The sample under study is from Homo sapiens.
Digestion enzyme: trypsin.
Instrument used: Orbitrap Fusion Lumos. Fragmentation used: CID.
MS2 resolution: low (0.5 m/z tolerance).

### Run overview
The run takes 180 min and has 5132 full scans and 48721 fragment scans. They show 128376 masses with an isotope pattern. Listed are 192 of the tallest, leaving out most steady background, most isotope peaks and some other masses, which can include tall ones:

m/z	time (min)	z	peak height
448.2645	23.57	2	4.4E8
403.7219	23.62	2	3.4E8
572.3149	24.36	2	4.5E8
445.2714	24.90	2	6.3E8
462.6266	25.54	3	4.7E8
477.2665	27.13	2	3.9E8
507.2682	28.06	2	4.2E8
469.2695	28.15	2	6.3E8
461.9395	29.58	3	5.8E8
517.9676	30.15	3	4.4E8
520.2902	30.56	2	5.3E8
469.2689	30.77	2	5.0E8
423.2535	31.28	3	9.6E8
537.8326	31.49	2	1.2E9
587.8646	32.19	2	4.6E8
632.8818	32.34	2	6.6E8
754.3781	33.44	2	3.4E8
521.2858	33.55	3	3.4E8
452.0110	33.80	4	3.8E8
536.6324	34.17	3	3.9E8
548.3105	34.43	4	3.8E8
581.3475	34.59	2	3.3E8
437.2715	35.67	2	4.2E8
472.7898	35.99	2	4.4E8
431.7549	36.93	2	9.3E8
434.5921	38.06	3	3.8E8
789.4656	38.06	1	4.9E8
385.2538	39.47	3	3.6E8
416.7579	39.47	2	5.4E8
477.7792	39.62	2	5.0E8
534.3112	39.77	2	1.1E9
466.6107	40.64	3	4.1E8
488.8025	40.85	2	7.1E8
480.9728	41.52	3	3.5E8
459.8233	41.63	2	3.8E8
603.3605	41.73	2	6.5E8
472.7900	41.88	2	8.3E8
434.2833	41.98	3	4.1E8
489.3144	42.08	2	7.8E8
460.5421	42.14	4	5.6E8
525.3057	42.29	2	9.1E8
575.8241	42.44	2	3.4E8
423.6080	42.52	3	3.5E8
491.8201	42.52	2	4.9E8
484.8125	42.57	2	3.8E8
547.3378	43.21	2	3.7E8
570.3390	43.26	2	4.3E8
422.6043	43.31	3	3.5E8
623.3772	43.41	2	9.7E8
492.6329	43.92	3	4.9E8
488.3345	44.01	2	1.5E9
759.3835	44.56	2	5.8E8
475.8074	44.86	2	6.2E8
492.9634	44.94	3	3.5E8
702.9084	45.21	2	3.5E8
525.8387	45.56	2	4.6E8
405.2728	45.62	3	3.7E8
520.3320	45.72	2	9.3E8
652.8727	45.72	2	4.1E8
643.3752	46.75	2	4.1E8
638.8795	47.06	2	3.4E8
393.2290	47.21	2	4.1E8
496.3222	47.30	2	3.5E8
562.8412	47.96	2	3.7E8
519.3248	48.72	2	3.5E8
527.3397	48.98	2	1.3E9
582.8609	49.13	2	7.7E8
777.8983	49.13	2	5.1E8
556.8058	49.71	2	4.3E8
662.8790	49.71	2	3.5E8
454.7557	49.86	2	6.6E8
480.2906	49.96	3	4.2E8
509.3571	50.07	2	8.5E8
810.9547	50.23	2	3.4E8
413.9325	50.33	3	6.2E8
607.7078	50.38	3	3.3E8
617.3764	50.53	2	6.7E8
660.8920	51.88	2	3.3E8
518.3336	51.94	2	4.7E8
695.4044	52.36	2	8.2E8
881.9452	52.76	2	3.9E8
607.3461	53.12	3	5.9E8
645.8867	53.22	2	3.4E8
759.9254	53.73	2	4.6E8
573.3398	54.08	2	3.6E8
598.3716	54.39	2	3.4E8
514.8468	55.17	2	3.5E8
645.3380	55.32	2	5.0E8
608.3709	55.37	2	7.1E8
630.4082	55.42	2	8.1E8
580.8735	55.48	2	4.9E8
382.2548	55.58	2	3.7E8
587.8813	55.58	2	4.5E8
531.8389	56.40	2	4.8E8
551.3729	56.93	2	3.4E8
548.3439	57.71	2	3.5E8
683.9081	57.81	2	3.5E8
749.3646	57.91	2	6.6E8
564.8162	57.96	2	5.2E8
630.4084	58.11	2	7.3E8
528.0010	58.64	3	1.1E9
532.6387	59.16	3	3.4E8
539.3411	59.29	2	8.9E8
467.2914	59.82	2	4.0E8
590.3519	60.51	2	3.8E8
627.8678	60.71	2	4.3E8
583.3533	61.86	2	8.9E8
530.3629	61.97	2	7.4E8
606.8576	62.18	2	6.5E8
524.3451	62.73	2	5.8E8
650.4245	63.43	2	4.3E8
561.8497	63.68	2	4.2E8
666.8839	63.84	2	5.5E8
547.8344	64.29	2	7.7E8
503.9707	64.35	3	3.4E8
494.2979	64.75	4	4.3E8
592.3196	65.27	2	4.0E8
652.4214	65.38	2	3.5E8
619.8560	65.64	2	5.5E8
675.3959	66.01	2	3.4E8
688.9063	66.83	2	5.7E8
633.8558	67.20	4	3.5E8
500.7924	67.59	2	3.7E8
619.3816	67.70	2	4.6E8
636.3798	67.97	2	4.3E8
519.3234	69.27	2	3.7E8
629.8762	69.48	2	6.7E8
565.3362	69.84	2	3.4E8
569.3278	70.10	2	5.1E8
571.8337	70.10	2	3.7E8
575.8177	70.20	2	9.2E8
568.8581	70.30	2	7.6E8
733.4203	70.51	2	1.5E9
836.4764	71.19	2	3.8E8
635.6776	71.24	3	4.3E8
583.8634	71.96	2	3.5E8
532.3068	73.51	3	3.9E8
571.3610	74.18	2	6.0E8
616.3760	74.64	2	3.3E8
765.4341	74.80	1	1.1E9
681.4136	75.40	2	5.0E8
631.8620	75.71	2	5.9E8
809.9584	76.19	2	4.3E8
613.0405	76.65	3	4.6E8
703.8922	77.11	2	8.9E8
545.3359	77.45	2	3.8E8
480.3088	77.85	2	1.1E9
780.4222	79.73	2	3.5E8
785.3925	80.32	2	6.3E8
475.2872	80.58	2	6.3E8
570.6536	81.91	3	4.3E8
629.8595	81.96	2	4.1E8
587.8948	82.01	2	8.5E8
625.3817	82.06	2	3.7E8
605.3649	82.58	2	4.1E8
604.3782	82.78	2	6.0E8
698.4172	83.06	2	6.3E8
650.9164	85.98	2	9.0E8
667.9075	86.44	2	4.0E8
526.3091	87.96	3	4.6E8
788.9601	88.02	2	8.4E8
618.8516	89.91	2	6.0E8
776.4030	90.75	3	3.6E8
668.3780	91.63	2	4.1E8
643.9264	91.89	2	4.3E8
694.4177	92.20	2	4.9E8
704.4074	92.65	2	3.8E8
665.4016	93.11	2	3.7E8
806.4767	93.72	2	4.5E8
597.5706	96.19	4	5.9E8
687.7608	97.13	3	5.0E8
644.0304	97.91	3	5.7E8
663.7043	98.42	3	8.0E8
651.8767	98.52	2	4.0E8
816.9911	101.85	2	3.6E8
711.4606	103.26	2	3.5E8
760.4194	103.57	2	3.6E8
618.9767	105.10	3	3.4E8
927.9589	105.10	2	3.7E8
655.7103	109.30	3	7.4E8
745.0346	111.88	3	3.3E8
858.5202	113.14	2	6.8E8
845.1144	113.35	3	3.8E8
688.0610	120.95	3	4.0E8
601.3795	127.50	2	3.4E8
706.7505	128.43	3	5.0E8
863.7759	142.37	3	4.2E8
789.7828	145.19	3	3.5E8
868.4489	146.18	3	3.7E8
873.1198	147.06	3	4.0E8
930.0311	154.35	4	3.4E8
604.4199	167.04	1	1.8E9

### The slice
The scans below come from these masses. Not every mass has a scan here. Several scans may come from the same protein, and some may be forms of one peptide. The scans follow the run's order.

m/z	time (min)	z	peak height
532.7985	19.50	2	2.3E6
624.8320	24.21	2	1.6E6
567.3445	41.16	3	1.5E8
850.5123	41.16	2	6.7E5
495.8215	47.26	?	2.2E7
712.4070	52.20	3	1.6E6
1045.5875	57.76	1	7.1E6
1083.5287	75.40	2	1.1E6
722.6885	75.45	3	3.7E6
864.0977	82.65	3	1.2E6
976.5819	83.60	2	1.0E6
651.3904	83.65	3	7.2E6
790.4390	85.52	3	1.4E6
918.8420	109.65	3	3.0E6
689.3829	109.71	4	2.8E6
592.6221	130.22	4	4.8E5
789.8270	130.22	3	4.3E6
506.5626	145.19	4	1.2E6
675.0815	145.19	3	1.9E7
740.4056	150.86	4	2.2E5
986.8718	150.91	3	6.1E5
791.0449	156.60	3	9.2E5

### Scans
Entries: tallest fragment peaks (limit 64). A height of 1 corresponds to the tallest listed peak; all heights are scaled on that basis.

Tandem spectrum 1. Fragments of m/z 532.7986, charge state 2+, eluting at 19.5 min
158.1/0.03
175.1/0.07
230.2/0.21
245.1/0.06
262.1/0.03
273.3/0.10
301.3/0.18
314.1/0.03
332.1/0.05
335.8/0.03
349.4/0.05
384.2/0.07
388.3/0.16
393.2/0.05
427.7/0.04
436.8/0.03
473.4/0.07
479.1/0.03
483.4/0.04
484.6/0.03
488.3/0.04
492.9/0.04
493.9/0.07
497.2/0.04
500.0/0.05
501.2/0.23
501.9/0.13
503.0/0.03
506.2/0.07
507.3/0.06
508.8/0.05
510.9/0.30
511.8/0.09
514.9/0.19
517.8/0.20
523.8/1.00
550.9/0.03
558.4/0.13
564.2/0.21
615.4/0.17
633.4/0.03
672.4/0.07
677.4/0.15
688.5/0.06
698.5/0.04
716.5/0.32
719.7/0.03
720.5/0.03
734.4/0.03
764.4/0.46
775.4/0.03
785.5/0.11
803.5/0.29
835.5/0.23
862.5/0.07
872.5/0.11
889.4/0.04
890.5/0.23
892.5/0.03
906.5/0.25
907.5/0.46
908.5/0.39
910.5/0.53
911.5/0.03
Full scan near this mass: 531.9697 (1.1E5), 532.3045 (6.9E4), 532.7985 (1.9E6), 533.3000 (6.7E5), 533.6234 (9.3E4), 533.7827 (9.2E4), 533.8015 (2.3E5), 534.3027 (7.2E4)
Call: (tmt)-ASLGGTSSR
Confidence: high
Source protein: Leucine-rich repeat flightless-interacting protein 1 (LRRFIP1, Q32MZ4)
Interpreted peaks: 523.8 (p-H2O++); 764.4 (y8+); 716.5 (b6+); 803.5 (b7+); 890.5 (b8+); 501.2 (b3+); 564.2 (y6+); 301.3 (b1+); 615.4 (b5+); 388.3 (b2+); 677.4 (y7+); 558.4 (b4+); 872.5 (b8-H2O+); 785.5 (b7-H2O+); 273.3 (a1+); 175.1 (y1+); 473.4 (a3+); 862.5 (a8+); 688.5 (a6+); 332.1 (y3-NH3+); 698.5 (b6-H2O+); 483.4 (b3-H2O+); 158.1 (y1-NH3+); 775.4 (a7+); 262.1 (y2+)

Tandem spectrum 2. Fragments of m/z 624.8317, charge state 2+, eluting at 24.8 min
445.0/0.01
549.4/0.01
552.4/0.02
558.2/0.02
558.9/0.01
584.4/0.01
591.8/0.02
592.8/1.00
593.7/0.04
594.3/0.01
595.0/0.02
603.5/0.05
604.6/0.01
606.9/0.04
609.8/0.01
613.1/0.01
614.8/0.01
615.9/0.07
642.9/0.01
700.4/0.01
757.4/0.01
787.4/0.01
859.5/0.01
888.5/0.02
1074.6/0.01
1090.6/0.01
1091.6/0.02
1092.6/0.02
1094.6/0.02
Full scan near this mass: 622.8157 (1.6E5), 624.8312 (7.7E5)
Call: (tmt)-MTSPAAAQSR
Confidence: fairly high
Source protein: Leucine-rich repeat flightless-interacting protein 1 (LRRFIP1, Q32MZ4)
Interpreted peaks: 615.9 (p-H2O++); 603.5 (y6+); 859.5 (b7+); 604.6 (y6+ isotope)

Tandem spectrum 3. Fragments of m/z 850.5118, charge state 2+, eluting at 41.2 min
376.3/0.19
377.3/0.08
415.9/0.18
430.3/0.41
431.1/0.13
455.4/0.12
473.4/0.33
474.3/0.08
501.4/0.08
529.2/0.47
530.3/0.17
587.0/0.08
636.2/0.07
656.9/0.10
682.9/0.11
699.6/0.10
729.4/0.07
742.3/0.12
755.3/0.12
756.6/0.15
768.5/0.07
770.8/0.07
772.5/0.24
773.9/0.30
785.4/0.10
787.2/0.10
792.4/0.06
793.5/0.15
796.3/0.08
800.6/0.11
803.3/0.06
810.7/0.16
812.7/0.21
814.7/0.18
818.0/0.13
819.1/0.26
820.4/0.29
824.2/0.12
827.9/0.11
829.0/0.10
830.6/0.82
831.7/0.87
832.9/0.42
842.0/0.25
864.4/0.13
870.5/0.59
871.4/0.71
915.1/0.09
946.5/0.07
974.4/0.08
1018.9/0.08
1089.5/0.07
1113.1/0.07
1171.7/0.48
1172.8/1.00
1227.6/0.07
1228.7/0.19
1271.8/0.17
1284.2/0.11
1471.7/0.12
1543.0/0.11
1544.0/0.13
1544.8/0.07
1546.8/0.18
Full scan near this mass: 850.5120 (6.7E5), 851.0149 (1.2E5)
Call: (tmt)-AEVPEDK(tmt)PK(tmt)
Confidence: high
Source protein: Heat shock 70 kDa protein 4L (HSPA4L, O95757)
Interpreted peaks: 830.6 (y3+); 870.5 (b6+); 1171.7 (y6+); 529.2 (b3+); 430.3 (b2+); 473.4 (y2+); 812.7 (y3-H2O+); 376.3 (y1+); 530.3 (b3+ isotope); 431.1 (b2+ isotope); 455.4 (y2-H2O+); 755.3 (b5+); 474.3 (y2+ isotope); 501.4 (a3+); 1227.6 (b7+); 636.2 (y7++)

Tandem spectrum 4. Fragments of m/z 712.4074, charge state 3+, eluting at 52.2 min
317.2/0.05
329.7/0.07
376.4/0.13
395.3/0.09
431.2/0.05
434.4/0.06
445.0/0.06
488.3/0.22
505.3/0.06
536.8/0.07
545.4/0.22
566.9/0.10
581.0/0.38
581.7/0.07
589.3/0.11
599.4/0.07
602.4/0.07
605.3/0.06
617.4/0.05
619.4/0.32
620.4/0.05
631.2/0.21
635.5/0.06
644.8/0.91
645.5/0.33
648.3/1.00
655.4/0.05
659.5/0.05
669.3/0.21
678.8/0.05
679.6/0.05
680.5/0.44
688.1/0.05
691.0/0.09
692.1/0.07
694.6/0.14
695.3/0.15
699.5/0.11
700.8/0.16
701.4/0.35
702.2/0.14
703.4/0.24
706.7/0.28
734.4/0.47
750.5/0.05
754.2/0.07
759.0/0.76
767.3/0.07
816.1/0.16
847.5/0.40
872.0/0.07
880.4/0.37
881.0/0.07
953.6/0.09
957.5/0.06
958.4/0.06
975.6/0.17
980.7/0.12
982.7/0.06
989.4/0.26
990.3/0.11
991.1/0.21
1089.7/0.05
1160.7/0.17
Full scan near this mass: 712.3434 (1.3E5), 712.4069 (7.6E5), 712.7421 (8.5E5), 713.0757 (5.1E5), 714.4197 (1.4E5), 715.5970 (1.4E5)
Call: (tmt)-K(tmt)AMVSNAQLDNEK(tmt)
Confidence: high
Source protein: Leucine-rich repeat flightless-interacting protein 1 (LRRFIP1, Q32MZ4) (or a close relative)
Interpreted peaks: 644.8 (b8++); 759.0 (b10++); 734.4 (y4+); 847.5 (y5+); 581.0 (y8++ or b7++); 880.4 (b12++); 701.4 (b9++); 619.4 (y3+); 706.7 (p-H2O+++); 545.4 (b6++); 975.6 (y6+ or b5+); 1160.7 (b7+ or y8+); 816.1 (b11++); 376.4 (y1+); 395.3 (b3++); 602.4 (y3-NH3+); 505.3 (y2+); 620.4 (y3+ isotope); 1089.7 (b6+)

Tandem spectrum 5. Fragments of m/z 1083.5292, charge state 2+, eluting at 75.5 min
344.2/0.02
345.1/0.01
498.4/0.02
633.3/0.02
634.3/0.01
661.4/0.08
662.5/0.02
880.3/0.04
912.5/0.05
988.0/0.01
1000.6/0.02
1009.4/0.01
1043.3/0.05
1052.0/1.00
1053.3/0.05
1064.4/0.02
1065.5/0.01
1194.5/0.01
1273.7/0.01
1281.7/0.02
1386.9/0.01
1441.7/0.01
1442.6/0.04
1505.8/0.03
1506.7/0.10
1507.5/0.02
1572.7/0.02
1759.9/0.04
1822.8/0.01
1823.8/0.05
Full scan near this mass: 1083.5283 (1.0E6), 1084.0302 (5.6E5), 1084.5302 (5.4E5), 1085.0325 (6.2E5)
Call: (tmt)-NPGYPQSEGLLGEC(cam)M(ox)IR
Confidence: fairly high
Source protein: Endophilin-A2 (SH3GL1, Q99961)
Interpreted peaks: 661.4 (b4+); 1442.6 (b12+); 1505.8 (y13+); 633.3 (a4+); 344.2 (b1+); 662.5 (b4+ isotope); 498.4 (b3+)

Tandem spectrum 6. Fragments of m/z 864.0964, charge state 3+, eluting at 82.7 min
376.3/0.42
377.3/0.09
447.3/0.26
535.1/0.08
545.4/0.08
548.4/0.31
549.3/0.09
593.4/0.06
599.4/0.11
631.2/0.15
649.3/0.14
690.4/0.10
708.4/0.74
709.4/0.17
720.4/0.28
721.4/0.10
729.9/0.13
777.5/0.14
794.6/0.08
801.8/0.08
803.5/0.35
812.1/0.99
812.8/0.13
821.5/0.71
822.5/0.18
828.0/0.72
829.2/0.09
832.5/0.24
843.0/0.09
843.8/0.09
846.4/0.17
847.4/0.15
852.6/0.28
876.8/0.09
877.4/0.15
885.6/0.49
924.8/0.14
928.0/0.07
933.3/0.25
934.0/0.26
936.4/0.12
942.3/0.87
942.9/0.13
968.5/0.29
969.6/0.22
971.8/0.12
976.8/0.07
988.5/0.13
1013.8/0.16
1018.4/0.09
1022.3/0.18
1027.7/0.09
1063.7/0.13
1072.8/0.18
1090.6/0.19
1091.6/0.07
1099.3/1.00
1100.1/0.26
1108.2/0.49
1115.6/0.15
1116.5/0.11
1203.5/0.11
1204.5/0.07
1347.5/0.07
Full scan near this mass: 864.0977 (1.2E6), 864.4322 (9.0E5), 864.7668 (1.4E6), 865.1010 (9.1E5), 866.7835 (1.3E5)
Call: (tmt)-SM(ox)ANAGPNTNGSQFFIC(cam)TAK(tmt)
Confidence: high
Source protein: Peptidyl-prolyl cis-trans isomerase A (PPIA, P62937) (or a close relative)
Interpreted peaks: 1099.3 (b19-H2O++); 812.1 (b14++); 942.3 (b16++); 708.4 (y4+); 821.5 (y5+); 885.6 (b15++); 1108.2 (b19++); 376.3 (y1+); 548.4 (y3+); 968.5 (y6+); 720.4 (b5+); 447.3 (y2+); 969.6 (y6+ isotope); 1022.3 (b17++); 1072.8 (b18++); 822.5 (y5+ isotope); 846.4 (a7+); 709.4 (y4+ isotope); 1115.6 (y7+); 649.3 (b4+); 777.5 (b6+); 988.5 (b8+); 1063.7 (b18-H2O++); 971.8 (y16++); 1116.5 (y7+ isotope); 1203.5 (b10+); 690.4 (y4-H2O+); 721.4 (b5+ isotope); 377.3 (y1+ isotope); 549.3 (y3+ isotope); 535.1 (b3+); 801.8 (y12++); 1204.5 (b10+ isotope); 1347.5 (b12+); 593.4 (b10-H2O++)

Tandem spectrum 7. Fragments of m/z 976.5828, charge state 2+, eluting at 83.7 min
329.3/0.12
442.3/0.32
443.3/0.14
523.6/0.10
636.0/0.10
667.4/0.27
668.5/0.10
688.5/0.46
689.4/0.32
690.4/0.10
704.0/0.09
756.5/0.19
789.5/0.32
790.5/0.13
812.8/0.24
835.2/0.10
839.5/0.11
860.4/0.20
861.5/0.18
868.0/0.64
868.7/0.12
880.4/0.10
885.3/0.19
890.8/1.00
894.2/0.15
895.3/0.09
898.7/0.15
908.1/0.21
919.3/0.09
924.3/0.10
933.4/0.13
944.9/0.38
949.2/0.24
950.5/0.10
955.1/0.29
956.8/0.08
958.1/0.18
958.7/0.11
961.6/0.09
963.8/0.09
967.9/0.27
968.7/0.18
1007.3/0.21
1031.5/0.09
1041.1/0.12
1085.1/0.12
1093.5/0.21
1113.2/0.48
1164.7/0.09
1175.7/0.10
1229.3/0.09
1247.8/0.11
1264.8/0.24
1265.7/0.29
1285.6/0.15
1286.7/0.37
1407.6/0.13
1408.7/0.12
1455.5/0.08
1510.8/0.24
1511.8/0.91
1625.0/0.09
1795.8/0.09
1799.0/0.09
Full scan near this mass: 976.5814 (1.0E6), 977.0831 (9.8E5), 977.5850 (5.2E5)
Call: (tmt)-VLPQPTNLATPNTK(tmt)
Confidence: fairly high
Source protein: Mismatch repair endonuclease PMS2 (PMS2, P54278)
Interpreted peaks: 688.5 (y4+); 442.3 (b2+); 789.5 (y5+); 667.4 (b4+); 967.9 (p-H2O++); 1264.8 (b10+); 1510.8 (y12+); 860.4 (y6+); 1285.6 (y10+); 790.5 (y5+ isotope); 329.3 (b1+); 1247.8 (b10-NH3+); 668.5 (b4+ isotope); 961.6 (b7-H2O+)

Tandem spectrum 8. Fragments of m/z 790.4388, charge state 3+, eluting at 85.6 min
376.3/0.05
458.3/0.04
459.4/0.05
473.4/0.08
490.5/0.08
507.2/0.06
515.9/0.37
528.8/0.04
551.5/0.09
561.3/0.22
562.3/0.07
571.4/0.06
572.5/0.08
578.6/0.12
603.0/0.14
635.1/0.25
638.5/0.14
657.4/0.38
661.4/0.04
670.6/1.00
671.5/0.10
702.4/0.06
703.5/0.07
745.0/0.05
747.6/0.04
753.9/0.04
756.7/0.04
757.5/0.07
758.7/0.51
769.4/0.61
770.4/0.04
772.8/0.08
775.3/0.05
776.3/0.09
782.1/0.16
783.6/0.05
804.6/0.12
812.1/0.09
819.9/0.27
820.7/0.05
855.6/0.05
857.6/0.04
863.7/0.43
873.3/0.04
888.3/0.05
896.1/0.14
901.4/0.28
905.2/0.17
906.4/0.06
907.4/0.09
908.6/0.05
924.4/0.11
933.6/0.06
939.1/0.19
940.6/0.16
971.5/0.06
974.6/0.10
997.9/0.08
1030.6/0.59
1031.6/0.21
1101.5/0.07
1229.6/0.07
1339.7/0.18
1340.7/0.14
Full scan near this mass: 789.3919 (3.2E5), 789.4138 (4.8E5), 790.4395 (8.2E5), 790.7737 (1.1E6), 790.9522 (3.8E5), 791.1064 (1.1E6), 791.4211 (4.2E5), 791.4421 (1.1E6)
Call: (tmt)-RFM(ox)QTFVLAPEGSVANK(tmt)
Confidence: high
Source protein: Ras GTPase-activating protein-binding protein 1 (G3BP1, Q13283)
Interpreted peaks: 670.6 (b9++); 1030.6 (y8+); 657.4 (y11++); 515.9 (y8++); 635.1 (b8++); 561.3 (y3+); 1031.6 (y8+ isotope); 1339.7 (b9+); 905.2 (b14++); 940.6 (b15++); 896.1 (b14-H2O++); 1340.7 (b9+ isotope); 578.6 (b7++); 804.6 (y6+); 812.1 (b12++); 551.5 (y9++); 490.5 (y2+); 473.4 (y2-NH3+); 562.3 (y3+ isotope); 1101.5 (y9+); 933.6 (y7+); 855.6 (b13++); 783.6 (b11++); 376.3 (y1+); 528.8 (b6++); 747.6 (y5+)

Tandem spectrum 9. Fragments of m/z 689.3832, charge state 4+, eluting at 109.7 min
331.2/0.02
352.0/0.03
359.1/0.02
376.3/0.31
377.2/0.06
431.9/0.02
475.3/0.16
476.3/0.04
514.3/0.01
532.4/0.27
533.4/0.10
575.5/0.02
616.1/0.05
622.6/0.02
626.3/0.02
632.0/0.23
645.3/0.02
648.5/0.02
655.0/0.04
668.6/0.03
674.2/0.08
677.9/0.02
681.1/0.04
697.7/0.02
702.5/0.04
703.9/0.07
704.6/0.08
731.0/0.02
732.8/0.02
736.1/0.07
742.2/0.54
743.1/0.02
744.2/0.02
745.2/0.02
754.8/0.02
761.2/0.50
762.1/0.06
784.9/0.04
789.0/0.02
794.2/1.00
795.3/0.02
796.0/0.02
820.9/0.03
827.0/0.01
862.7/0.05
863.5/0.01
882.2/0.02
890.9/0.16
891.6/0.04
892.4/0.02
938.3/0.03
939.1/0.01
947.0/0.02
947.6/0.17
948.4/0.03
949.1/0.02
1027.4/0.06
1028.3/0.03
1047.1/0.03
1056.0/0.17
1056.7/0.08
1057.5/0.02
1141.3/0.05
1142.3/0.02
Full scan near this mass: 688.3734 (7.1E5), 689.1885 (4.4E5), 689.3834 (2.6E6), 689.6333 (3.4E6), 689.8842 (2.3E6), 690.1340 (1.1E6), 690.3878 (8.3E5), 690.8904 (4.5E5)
Call: (tmt)-QK(tmt)FEIGTMEEAGIC(cam)GLGVK(tmt)
Confidence: high
Source protein: Gamma-taxilin (TXLNG, Q9NUQ3)
Interpreted peaks: 376.3 (y1+); 532.4 (y3+); 632.0 (b7++); 1056.0 (b15++); 890.9 (b12++); 475.3 (y2+); 533.4 (y3+ isotope); 377.2 (y1+ isotope); 702.5 (y5+); 476.3 (y2+ isotope)

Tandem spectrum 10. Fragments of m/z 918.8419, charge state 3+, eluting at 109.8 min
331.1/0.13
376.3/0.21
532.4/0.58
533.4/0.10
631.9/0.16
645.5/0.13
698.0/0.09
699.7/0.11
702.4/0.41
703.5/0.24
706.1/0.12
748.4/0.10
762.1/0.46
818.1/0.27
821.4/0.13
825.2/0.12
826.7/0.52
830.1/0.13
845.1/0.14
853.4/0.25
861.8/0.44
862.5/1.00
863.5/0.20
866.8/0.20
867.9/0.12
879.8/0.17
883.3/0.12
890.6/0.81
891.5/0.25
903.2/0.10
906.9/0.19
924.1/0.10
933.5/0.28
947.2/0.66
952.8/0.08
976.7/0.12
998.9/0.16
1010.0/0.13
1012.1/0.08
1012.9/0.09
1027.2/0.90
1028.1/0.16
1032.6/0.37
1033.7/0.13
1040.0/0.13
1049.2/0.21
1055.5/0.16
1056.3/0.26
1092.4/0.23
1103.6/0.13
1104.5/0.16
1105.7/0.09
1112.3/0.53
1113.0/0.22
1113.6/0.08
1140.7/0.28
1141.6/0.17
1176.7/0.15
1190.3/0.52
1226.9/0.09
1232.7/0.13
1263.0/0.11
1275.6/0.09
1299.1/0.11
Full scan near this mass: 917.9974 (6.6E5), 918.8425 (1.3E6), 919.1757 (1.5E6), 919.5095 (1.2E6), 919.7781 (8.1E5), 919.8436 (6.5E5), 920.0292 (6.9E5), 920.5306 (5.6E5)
Same neutral mass as scan 9, at another charge and at about the same time. Recurring here: that scan's b7++, b12++, b15++, y1+, y3+ and y5+.
Call: (tmt)-QK(tmt)FEIGTMEEAGIC(cam)GLGVK(tmt)
Confidence: high
Source protein: Gamma-taxilin (TXLNG, Q9NUQ3)
Interpreted peaks: 862.5 (y6+ or b3+); 1027.2 (b14++); 890.6 (b12++); 947.2 (y16++ or b13++); 532.4 (y3+); 1112.3 (b16++); 1190.3 (b18++); 826.7 (b10++); 762.1 (b9++); 861.8 (b11++); 702.4 (y5+); 1032.6 (y8+); 1140.7 (b17++); 703.5 (y5+ isotope); 376.3 (y1+); 631.9 (b7++); 1055.5 (b15++); 1232.7 (y10+); 1033.7 (y8+ isotope); 645.5 (y4+); 533.4 (y3+ isotope)

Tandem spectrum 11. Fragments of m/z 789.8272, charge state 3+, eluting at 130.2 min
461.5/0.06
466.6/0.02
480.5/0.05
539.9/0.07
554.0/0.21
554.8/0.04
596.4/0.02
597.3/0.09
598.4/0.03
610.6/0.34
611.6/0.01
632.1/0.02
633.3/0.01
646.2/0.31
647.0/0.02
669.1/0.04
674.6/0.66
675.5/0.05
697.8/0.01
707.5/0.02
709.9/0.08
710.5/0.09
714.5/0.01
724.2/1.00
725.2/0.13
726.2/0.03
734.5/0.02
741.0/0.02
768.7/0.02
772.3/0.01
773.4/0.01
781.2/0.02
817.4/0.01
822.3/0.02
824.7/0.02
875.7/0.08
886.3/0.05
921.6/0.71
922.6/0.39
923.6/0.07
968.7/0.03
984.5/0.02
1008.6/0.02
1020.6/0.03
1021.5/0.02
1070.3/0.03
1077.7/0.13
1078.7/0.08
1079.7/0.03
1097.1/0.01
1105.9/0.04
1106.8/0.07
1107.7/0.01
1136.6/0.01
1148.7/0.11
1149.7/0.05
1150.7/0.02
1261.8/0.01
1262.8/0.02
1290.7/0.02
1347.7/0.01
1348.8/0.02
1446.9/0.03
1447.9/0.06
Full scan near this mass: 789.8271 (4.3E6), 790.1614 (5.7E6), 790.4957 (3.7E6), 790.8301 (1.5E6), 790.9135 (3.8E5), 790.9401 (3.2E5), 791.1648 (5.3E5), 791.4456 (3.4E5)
Call: (tmt)-FK(tmt)PGAFIAGVPVQPVLIR
Confidence: high
Source protein: Lysophospholipid acyltransferase LPCAT4 (LPCAT4, Q643R3)
Interpreted peaks: 724.2 (b10++); 921.6 (y8+); 674.6 (b9++); 922.6 (y8+ isotope); 610.6 (b7++); 646.2 (b8++); 554.0 (b6++); 1077.7 (y10+); 1148.7 (y11+); 597.3 (y5+); 1078.7 (y10+ isotope); 1106.8 (b6+); 461.5 (y8++); 480.5 (b5++); 1149.7 (y11+ isotope); 886.3 (b13++); 598.4 (y5+ isotope); 1020.6 (y9+); 1446.9 (b10+); 1262.8 (a8+); 824.7 (y7+); 1021.5 (y9+ isotope); 1107.7 (b6+ isotope)

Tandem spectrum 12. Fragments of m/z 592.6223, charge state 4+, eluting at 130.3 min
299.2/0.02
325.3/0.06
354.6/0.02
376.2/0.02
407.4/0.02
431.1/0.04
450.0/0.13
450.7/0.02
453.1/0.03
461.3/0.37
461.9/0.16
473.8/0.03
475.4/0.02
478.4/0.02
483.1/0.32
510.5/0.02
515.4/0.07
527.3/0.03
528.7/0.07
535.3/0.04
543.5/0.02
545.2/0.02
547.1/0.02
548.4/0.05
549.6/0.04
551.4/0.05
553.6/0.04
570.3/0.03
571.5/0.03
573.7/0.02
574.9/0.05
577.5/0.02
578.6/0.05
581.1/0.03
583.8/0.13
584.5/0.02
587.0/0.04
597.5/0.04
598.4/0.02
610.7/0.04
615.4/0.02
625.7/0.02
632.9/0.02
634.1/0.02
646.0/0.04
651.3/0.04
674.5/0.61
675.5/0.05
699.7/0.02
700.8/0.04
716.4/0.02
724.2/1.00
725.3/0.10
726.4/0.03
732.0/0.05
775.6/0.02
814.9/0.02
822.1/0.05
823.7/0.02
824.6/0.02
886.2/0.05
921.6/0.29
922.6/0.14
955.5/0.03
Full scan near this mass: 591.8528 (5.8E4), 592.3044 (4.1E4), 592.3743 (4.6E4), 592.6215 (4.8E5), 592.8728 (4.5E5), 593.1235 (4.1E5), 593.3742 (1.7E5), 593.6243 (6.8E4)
Same neutral mass as scan 11, at another charge and at about the same time. Recurring here: scan 11's b9++, b10++, b13++, y5+, y7+, y8+ and y8++.
Call: (tmt)-FK(tmt)PGAFIAGVPVQPVLIR
Confidence: fairly high
Source protein: Lysophospholipid acyltransferase LPCAT4 (LPCAT4, Q643R3)
Interpreted peaks: 724.2 (b10++); 674.5 (b9++); 461.3 (y8++); 921.6 (y8+); 922.6 (y8+ isotope); 574.9 (y11++); 822.1 (b12++); 886.2 (b13++); 597.5 (y5+); 824.6 (y7+)

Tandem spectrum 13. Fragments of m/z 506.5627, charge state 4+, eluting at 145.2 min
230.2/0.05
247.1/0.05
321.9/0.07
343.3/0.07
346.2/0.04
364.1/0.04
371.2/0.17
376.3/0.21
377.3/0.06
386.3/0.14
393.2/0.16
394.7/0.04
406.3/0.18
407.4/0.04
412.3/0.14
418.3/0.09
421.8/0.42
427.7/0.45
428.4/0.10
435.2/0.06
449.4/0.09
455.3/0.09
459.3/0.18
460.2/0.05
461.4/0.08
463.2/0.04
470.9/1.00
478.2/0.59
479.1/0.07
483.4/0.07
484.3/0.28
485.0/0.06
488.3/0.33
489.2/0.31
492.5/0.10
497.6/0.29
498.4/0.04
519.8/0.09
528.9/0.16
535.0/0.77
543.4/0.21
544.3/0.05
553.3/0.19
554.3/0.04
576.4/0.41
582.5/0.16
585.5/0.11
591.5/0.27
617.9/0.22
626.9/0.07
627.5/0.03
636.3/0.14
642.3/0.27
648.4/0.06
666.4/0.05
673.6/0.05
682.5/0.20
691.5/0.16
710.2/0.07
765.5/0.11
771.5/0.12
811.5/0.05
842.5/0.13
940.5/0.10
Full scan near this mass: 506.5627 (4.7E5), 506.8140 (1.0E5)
Call: (tmt)-ISIVEALTLLNNHK(tmt)
Confidence: high
Source protein: NADH dehydrogenase [ubiquinone] 1 alpha subcomplex assembly factor 4 (NDUFAF4, Q9P032)
Interpreted peaks: 535.0 (y7++); 478.2 (b7++); 427.7 (y5++); 421.8 (b6++); 576.4 (b9-H2O++); 484.3 (y6++); 591.5 (y8++); 642.3 (b10++ or b4+); 376.3 (y1+); 543.4 (b3+); 682.5 (y10-H2O++); 371.2 (y4++); 528.9 (b8++); 582.5 (y8-H2O++); 691.5 (y10++); 842.5 (b6+); 771.5 (b5+); 585.5 (b9++); 519.8 (b8-H2O++); 461.4 (y10+++); 626.9 (y9++); 343.3 (b1+); 377.3 (y1+ isotope); 544.3 (b3+ isotope)

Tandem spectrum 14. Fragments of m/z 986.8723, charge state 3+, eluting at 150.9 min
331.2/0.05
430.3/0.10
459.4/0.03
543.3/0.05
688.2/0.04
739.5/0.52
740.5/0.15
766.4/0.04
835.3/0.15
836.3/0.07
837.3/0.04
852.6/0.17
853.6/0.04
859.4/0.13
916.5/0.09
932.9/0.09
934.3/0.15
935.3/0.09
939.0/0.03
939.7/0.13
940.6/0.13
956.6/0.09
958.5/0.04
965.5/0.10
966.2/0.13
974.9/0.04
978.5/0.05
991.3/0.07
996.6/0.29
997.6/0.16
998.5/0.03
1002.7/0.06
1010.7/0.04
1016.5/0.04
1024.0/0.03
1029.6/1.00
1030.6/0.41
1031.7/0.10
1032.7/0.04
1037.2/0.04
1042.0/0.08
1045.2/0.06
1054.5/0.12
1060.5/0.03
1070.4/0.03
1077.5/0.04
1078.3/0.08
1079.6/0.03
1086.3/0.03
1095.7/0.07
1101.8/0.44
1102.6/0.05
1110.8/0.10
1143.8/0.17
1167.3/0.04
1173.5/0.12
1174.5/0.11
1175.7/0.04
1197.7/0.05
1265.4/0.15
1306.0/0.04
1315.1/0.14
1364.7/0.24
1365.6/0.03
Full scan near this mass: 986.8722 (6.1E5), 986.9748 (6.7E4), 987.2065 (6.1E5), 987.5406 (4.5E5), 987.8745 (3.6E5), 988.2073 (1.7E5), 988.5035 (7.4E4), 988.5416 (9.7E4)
Call: (tmt)-VM(ox)AQALGIPATEC(cam)EFVGSLPVIVVGR
Confidence: high
Source protein: Lysophospholipid acyltransferase LPCAT4 (LPCAT4, Q643R3)
Interpreted peaks: 1029.6 (b8+); 739.5 (y7+); 1101.8 (b19-H2O++); 1030.6 (b8+ isotope); 996.6 (y10+); 1364.7 (b24++); 852.6 (y8+); 997.6 (y10+ isotope); 1265.4 (b22++); 740.5 (y7+ isotope); 859.4 (b6+); 939.7 (y9+); 965.5 (y18++); 1110.8 (b19++); 430.3 (y4+); 956.6 (y18-H2O++); 932.9 (b15++); 916.5 (b7+); 1095.7 (y11+); 1045.2 (b18-H2O++); 331.2 (y3+); 978.5 (y10-H2O+); 1197.7 (b10+); 543.3 (y5+); 1010.7 (b17++); 853.6 (y8+ isotope); 766.4 (y14++)

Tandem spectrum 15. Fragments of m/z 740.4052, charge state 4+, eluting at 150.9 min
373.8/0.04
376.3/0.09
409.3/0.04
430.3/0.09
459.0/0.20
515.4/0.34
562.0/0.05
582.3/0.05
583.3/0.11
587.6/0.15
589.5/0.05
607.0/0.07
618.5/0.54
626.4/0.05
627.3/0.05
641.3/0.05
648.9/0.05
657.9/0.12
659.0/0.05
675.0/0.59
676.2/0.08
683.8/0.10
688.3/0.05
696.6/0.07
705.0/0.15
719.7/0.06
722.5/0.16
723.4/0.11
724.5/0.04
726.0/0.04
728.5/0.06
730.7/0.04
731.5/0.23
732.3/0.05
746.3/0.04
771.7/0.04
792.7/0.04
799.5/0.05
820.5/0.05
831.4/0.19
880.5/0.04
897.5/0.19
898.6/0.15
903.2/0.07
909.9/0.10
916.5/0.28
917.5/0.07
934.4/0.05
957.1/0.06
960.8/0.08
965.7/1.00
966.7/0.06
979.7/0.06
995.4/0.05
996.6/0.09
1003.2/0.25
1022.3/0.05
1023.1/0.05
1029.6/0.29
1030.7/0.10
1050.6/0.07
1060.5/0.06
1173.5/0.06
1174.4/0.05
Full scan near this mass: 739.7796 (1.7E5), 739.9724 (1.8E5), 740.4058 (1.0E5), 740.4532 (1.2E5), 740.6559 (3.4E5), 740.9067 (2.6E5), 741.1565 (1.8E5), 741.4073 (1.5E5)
Same neutral mass as scan 14, at another charge and at about the same time. Recurring here: scan 14's b7+, b8+, y4+, y10+ and y18++.
Call: (tmt)-VM(ox)AQALGIPATEC(cam)EFVGSLPVIVVGR
Confidence: fairly high
Source protein: Lysophospholipid acyltransferase LPCAT4 (LPCAT4, Q643R3)
Interpreted peaks: 965.7 (y18++); 515.4 (b8++); 1029.6 (b8+); 916.5 (b7+); 459.0 (b7++); 831.4 (y15++ or a6+); 722.5 (y7-NH3+); 1030.7 (b8+ isotope); 430.3 (y4+); 996.6 (y10+); 917.5 (b7+ isotope); 1050.6 (y20++)

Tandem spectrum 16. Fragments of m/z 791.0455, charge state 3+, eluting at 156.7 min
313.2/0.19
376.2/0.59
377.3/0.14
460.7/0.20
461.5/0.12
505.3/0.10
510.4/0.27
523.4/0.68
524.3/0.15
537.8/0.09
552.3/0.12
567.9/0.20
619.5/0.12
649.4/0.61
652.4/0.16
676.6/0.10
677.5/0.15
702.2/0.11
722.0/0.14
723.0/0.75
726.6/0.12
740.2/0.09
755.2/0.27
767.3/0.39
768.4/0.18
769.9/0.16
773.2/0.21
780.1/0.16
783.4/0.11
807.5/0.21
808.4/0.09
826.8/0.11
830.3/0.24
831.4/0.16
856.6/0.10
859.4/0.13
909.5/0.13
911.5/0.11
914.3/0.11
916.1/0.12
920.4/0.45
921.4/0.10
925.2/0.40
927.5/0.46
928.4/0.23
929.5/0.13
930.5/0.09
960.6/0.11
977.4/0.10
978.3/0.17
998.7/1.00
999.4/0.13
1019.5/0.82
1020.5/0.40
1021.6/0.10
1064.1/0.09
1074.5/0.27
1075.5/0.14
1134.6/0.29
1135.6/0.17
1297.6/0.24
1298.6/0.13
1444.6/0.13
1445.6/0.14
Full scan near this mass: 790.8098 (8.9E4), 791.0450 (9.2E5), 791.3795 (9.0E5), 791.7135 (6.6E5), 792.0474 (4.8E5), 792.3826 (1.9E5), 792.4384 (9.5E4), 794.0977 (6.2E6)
Call: (tmt)-N(deam)FDEALVDYFC(cam)DEFK(tmt)
Confidence: fairly high
Source protein: Heat shock 70 kDa protein 4L (HSPA4L, O95757)
Interpreted peaks: 998.7 (b14++); 1019.5 (b7+); 723.0 (b10++); 523.4 (y2+); 649.4 (b9++); 376.2 (y1+); 927.5 (y5+); 920.4 (b6+); 925.2 (b13++); 1020.5 (b7+ isotope); 767.3 (y4+); 1134.6 (b8+); 510.4 (b7++); 1074.5 (y6+); 1297.6 (b9+); 928.4 (y5+ isotope); 807.5 (b5+); 567.9 (b8++); 768.4 (y4+ isotope); 1135.6 (b8+ isotope); 652.4 (y3+); 524.3 (y2+ isotope); 1445.6 (b10+ isotope); 377.3 (y1+ isotope); 1075.5 (y6+ isotope); 909.5 (y5-H2O+); 1444.6 (b10+); 1298.6 (b9+ isotope); 619.5 (y7++); 726.6 (y9++); 921.4 (b6+ isotope); 505.3 (y2-H2O+); 808.4 (b5+ isotope); 537.8 (y6++)

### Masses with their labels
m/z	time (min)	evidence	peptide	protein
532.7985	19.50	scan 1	(tmt)-ASLGGTSSR	LRRFIP1
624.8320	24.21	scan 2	(tmt)-MTSPAAAQSR	LRRFIP1
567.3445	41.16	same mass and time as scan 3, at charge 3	(tmt)-AEVPEDK(tmt)PK(tmt)	HSPA4L
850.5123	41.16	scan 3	(tmt)-AEVPEDK(tmt)PK(tmt)	HSPA4L
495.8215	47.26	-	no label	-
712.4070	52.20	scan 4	(tmt)-K(tmt)AMVSNAQLDNEK(tmt)	LRRFIP1 (or a close relative)
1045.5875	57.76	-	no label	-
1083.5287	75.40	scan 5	(tmt)-NPGYPQSEGLLGEC(cam)M(ox)IR	SH3GL1
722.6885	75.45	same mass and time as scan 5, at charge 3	(tmt)-NPGYPQSEGLLGEC(cam)M(ox)IR	SH3GL1
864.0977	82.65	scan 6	(tmt)-SM(ox)ANAGPNTNGSQFFIC(cam)TAK(tmt)	PPIA (or a close relative)
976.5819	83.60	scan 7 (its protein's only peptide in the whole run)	(tmt)-VLPQPTNLATPNTK(tmt)	PMS2 (rests on one peptide)
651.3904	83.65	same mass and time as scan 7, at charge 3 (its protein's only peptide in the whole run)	(tmt)-VLPQPTNLATPNTK(tmt)	PMS2 (rests on one peptide)
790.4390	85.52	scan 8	(tmt)-RFM(ox)QTFVLAPEGSVANK(tmt)	G3BP1
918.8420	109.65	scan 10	(tmt)-QK(tmt)FEIGTMEEAGIC(cam)GLGVK(tmt)	TXLNG
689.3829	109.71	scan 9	(tmt)-QK(tmt)FEIGTMEEAGIC(cam)GLGVK(tmt)	TXLNG
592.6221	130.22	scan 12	(tmt)-FK(tmt)PGAFIAGVPVQPVLIR	LPCAT4
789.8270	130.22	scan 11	(tmt)-FK(tmt)PGAFIAGVPVQPVLIR	LPCAT4
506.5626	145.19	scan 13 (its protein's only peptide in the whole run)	(tmt)-ISIVEALTLLNNHK(tmt)	NDUFAF4 (rests on one peptide)
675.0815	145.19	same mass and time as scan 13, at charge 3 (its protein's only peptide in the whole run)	(tmt)-ISIVEALTLLNNHK(tmt)	NDUFAF4 (rests on one peptide)
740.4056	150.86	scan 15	(tmt)-VM(ox)AQALGIPATEC(cam)EFVGSLPVIVVGR	LPCAT4
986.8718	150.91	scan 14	(tmt)-VM(ox)AQALGIPATEC(cam)EFVGSLPVIVVGR	LPCAT4
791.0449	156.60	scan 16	(tmt)-N(deam)FDEALVDYFC(cam)DEFK(tmt)	HSPA4L

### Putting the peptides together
- Scans 1, 2 and 4: 3 peptides of Leucine-rich repeat flightless-interacting protein 1 (LRRFIP1, Q32MZ4). These scans cover residues 1-10, 109-117 and 173-185 of its 808 residues. 1 of the peptides could also come from a close relative.
- Scans 3 and 16: 2 peptides of Heat shock 70 kDa protein 4L (HSPA4L, O95757). These scans cover residues 235-249 and 793-801 of its 839 residues.
- Scans 11, 12, 14 and 15: 2 peptides of Lysophospholipid acyltransferase LPCAT4 (LPCAT4, Q643R3). These scans cover residues 215-232 and 292-317 of its 524 residues.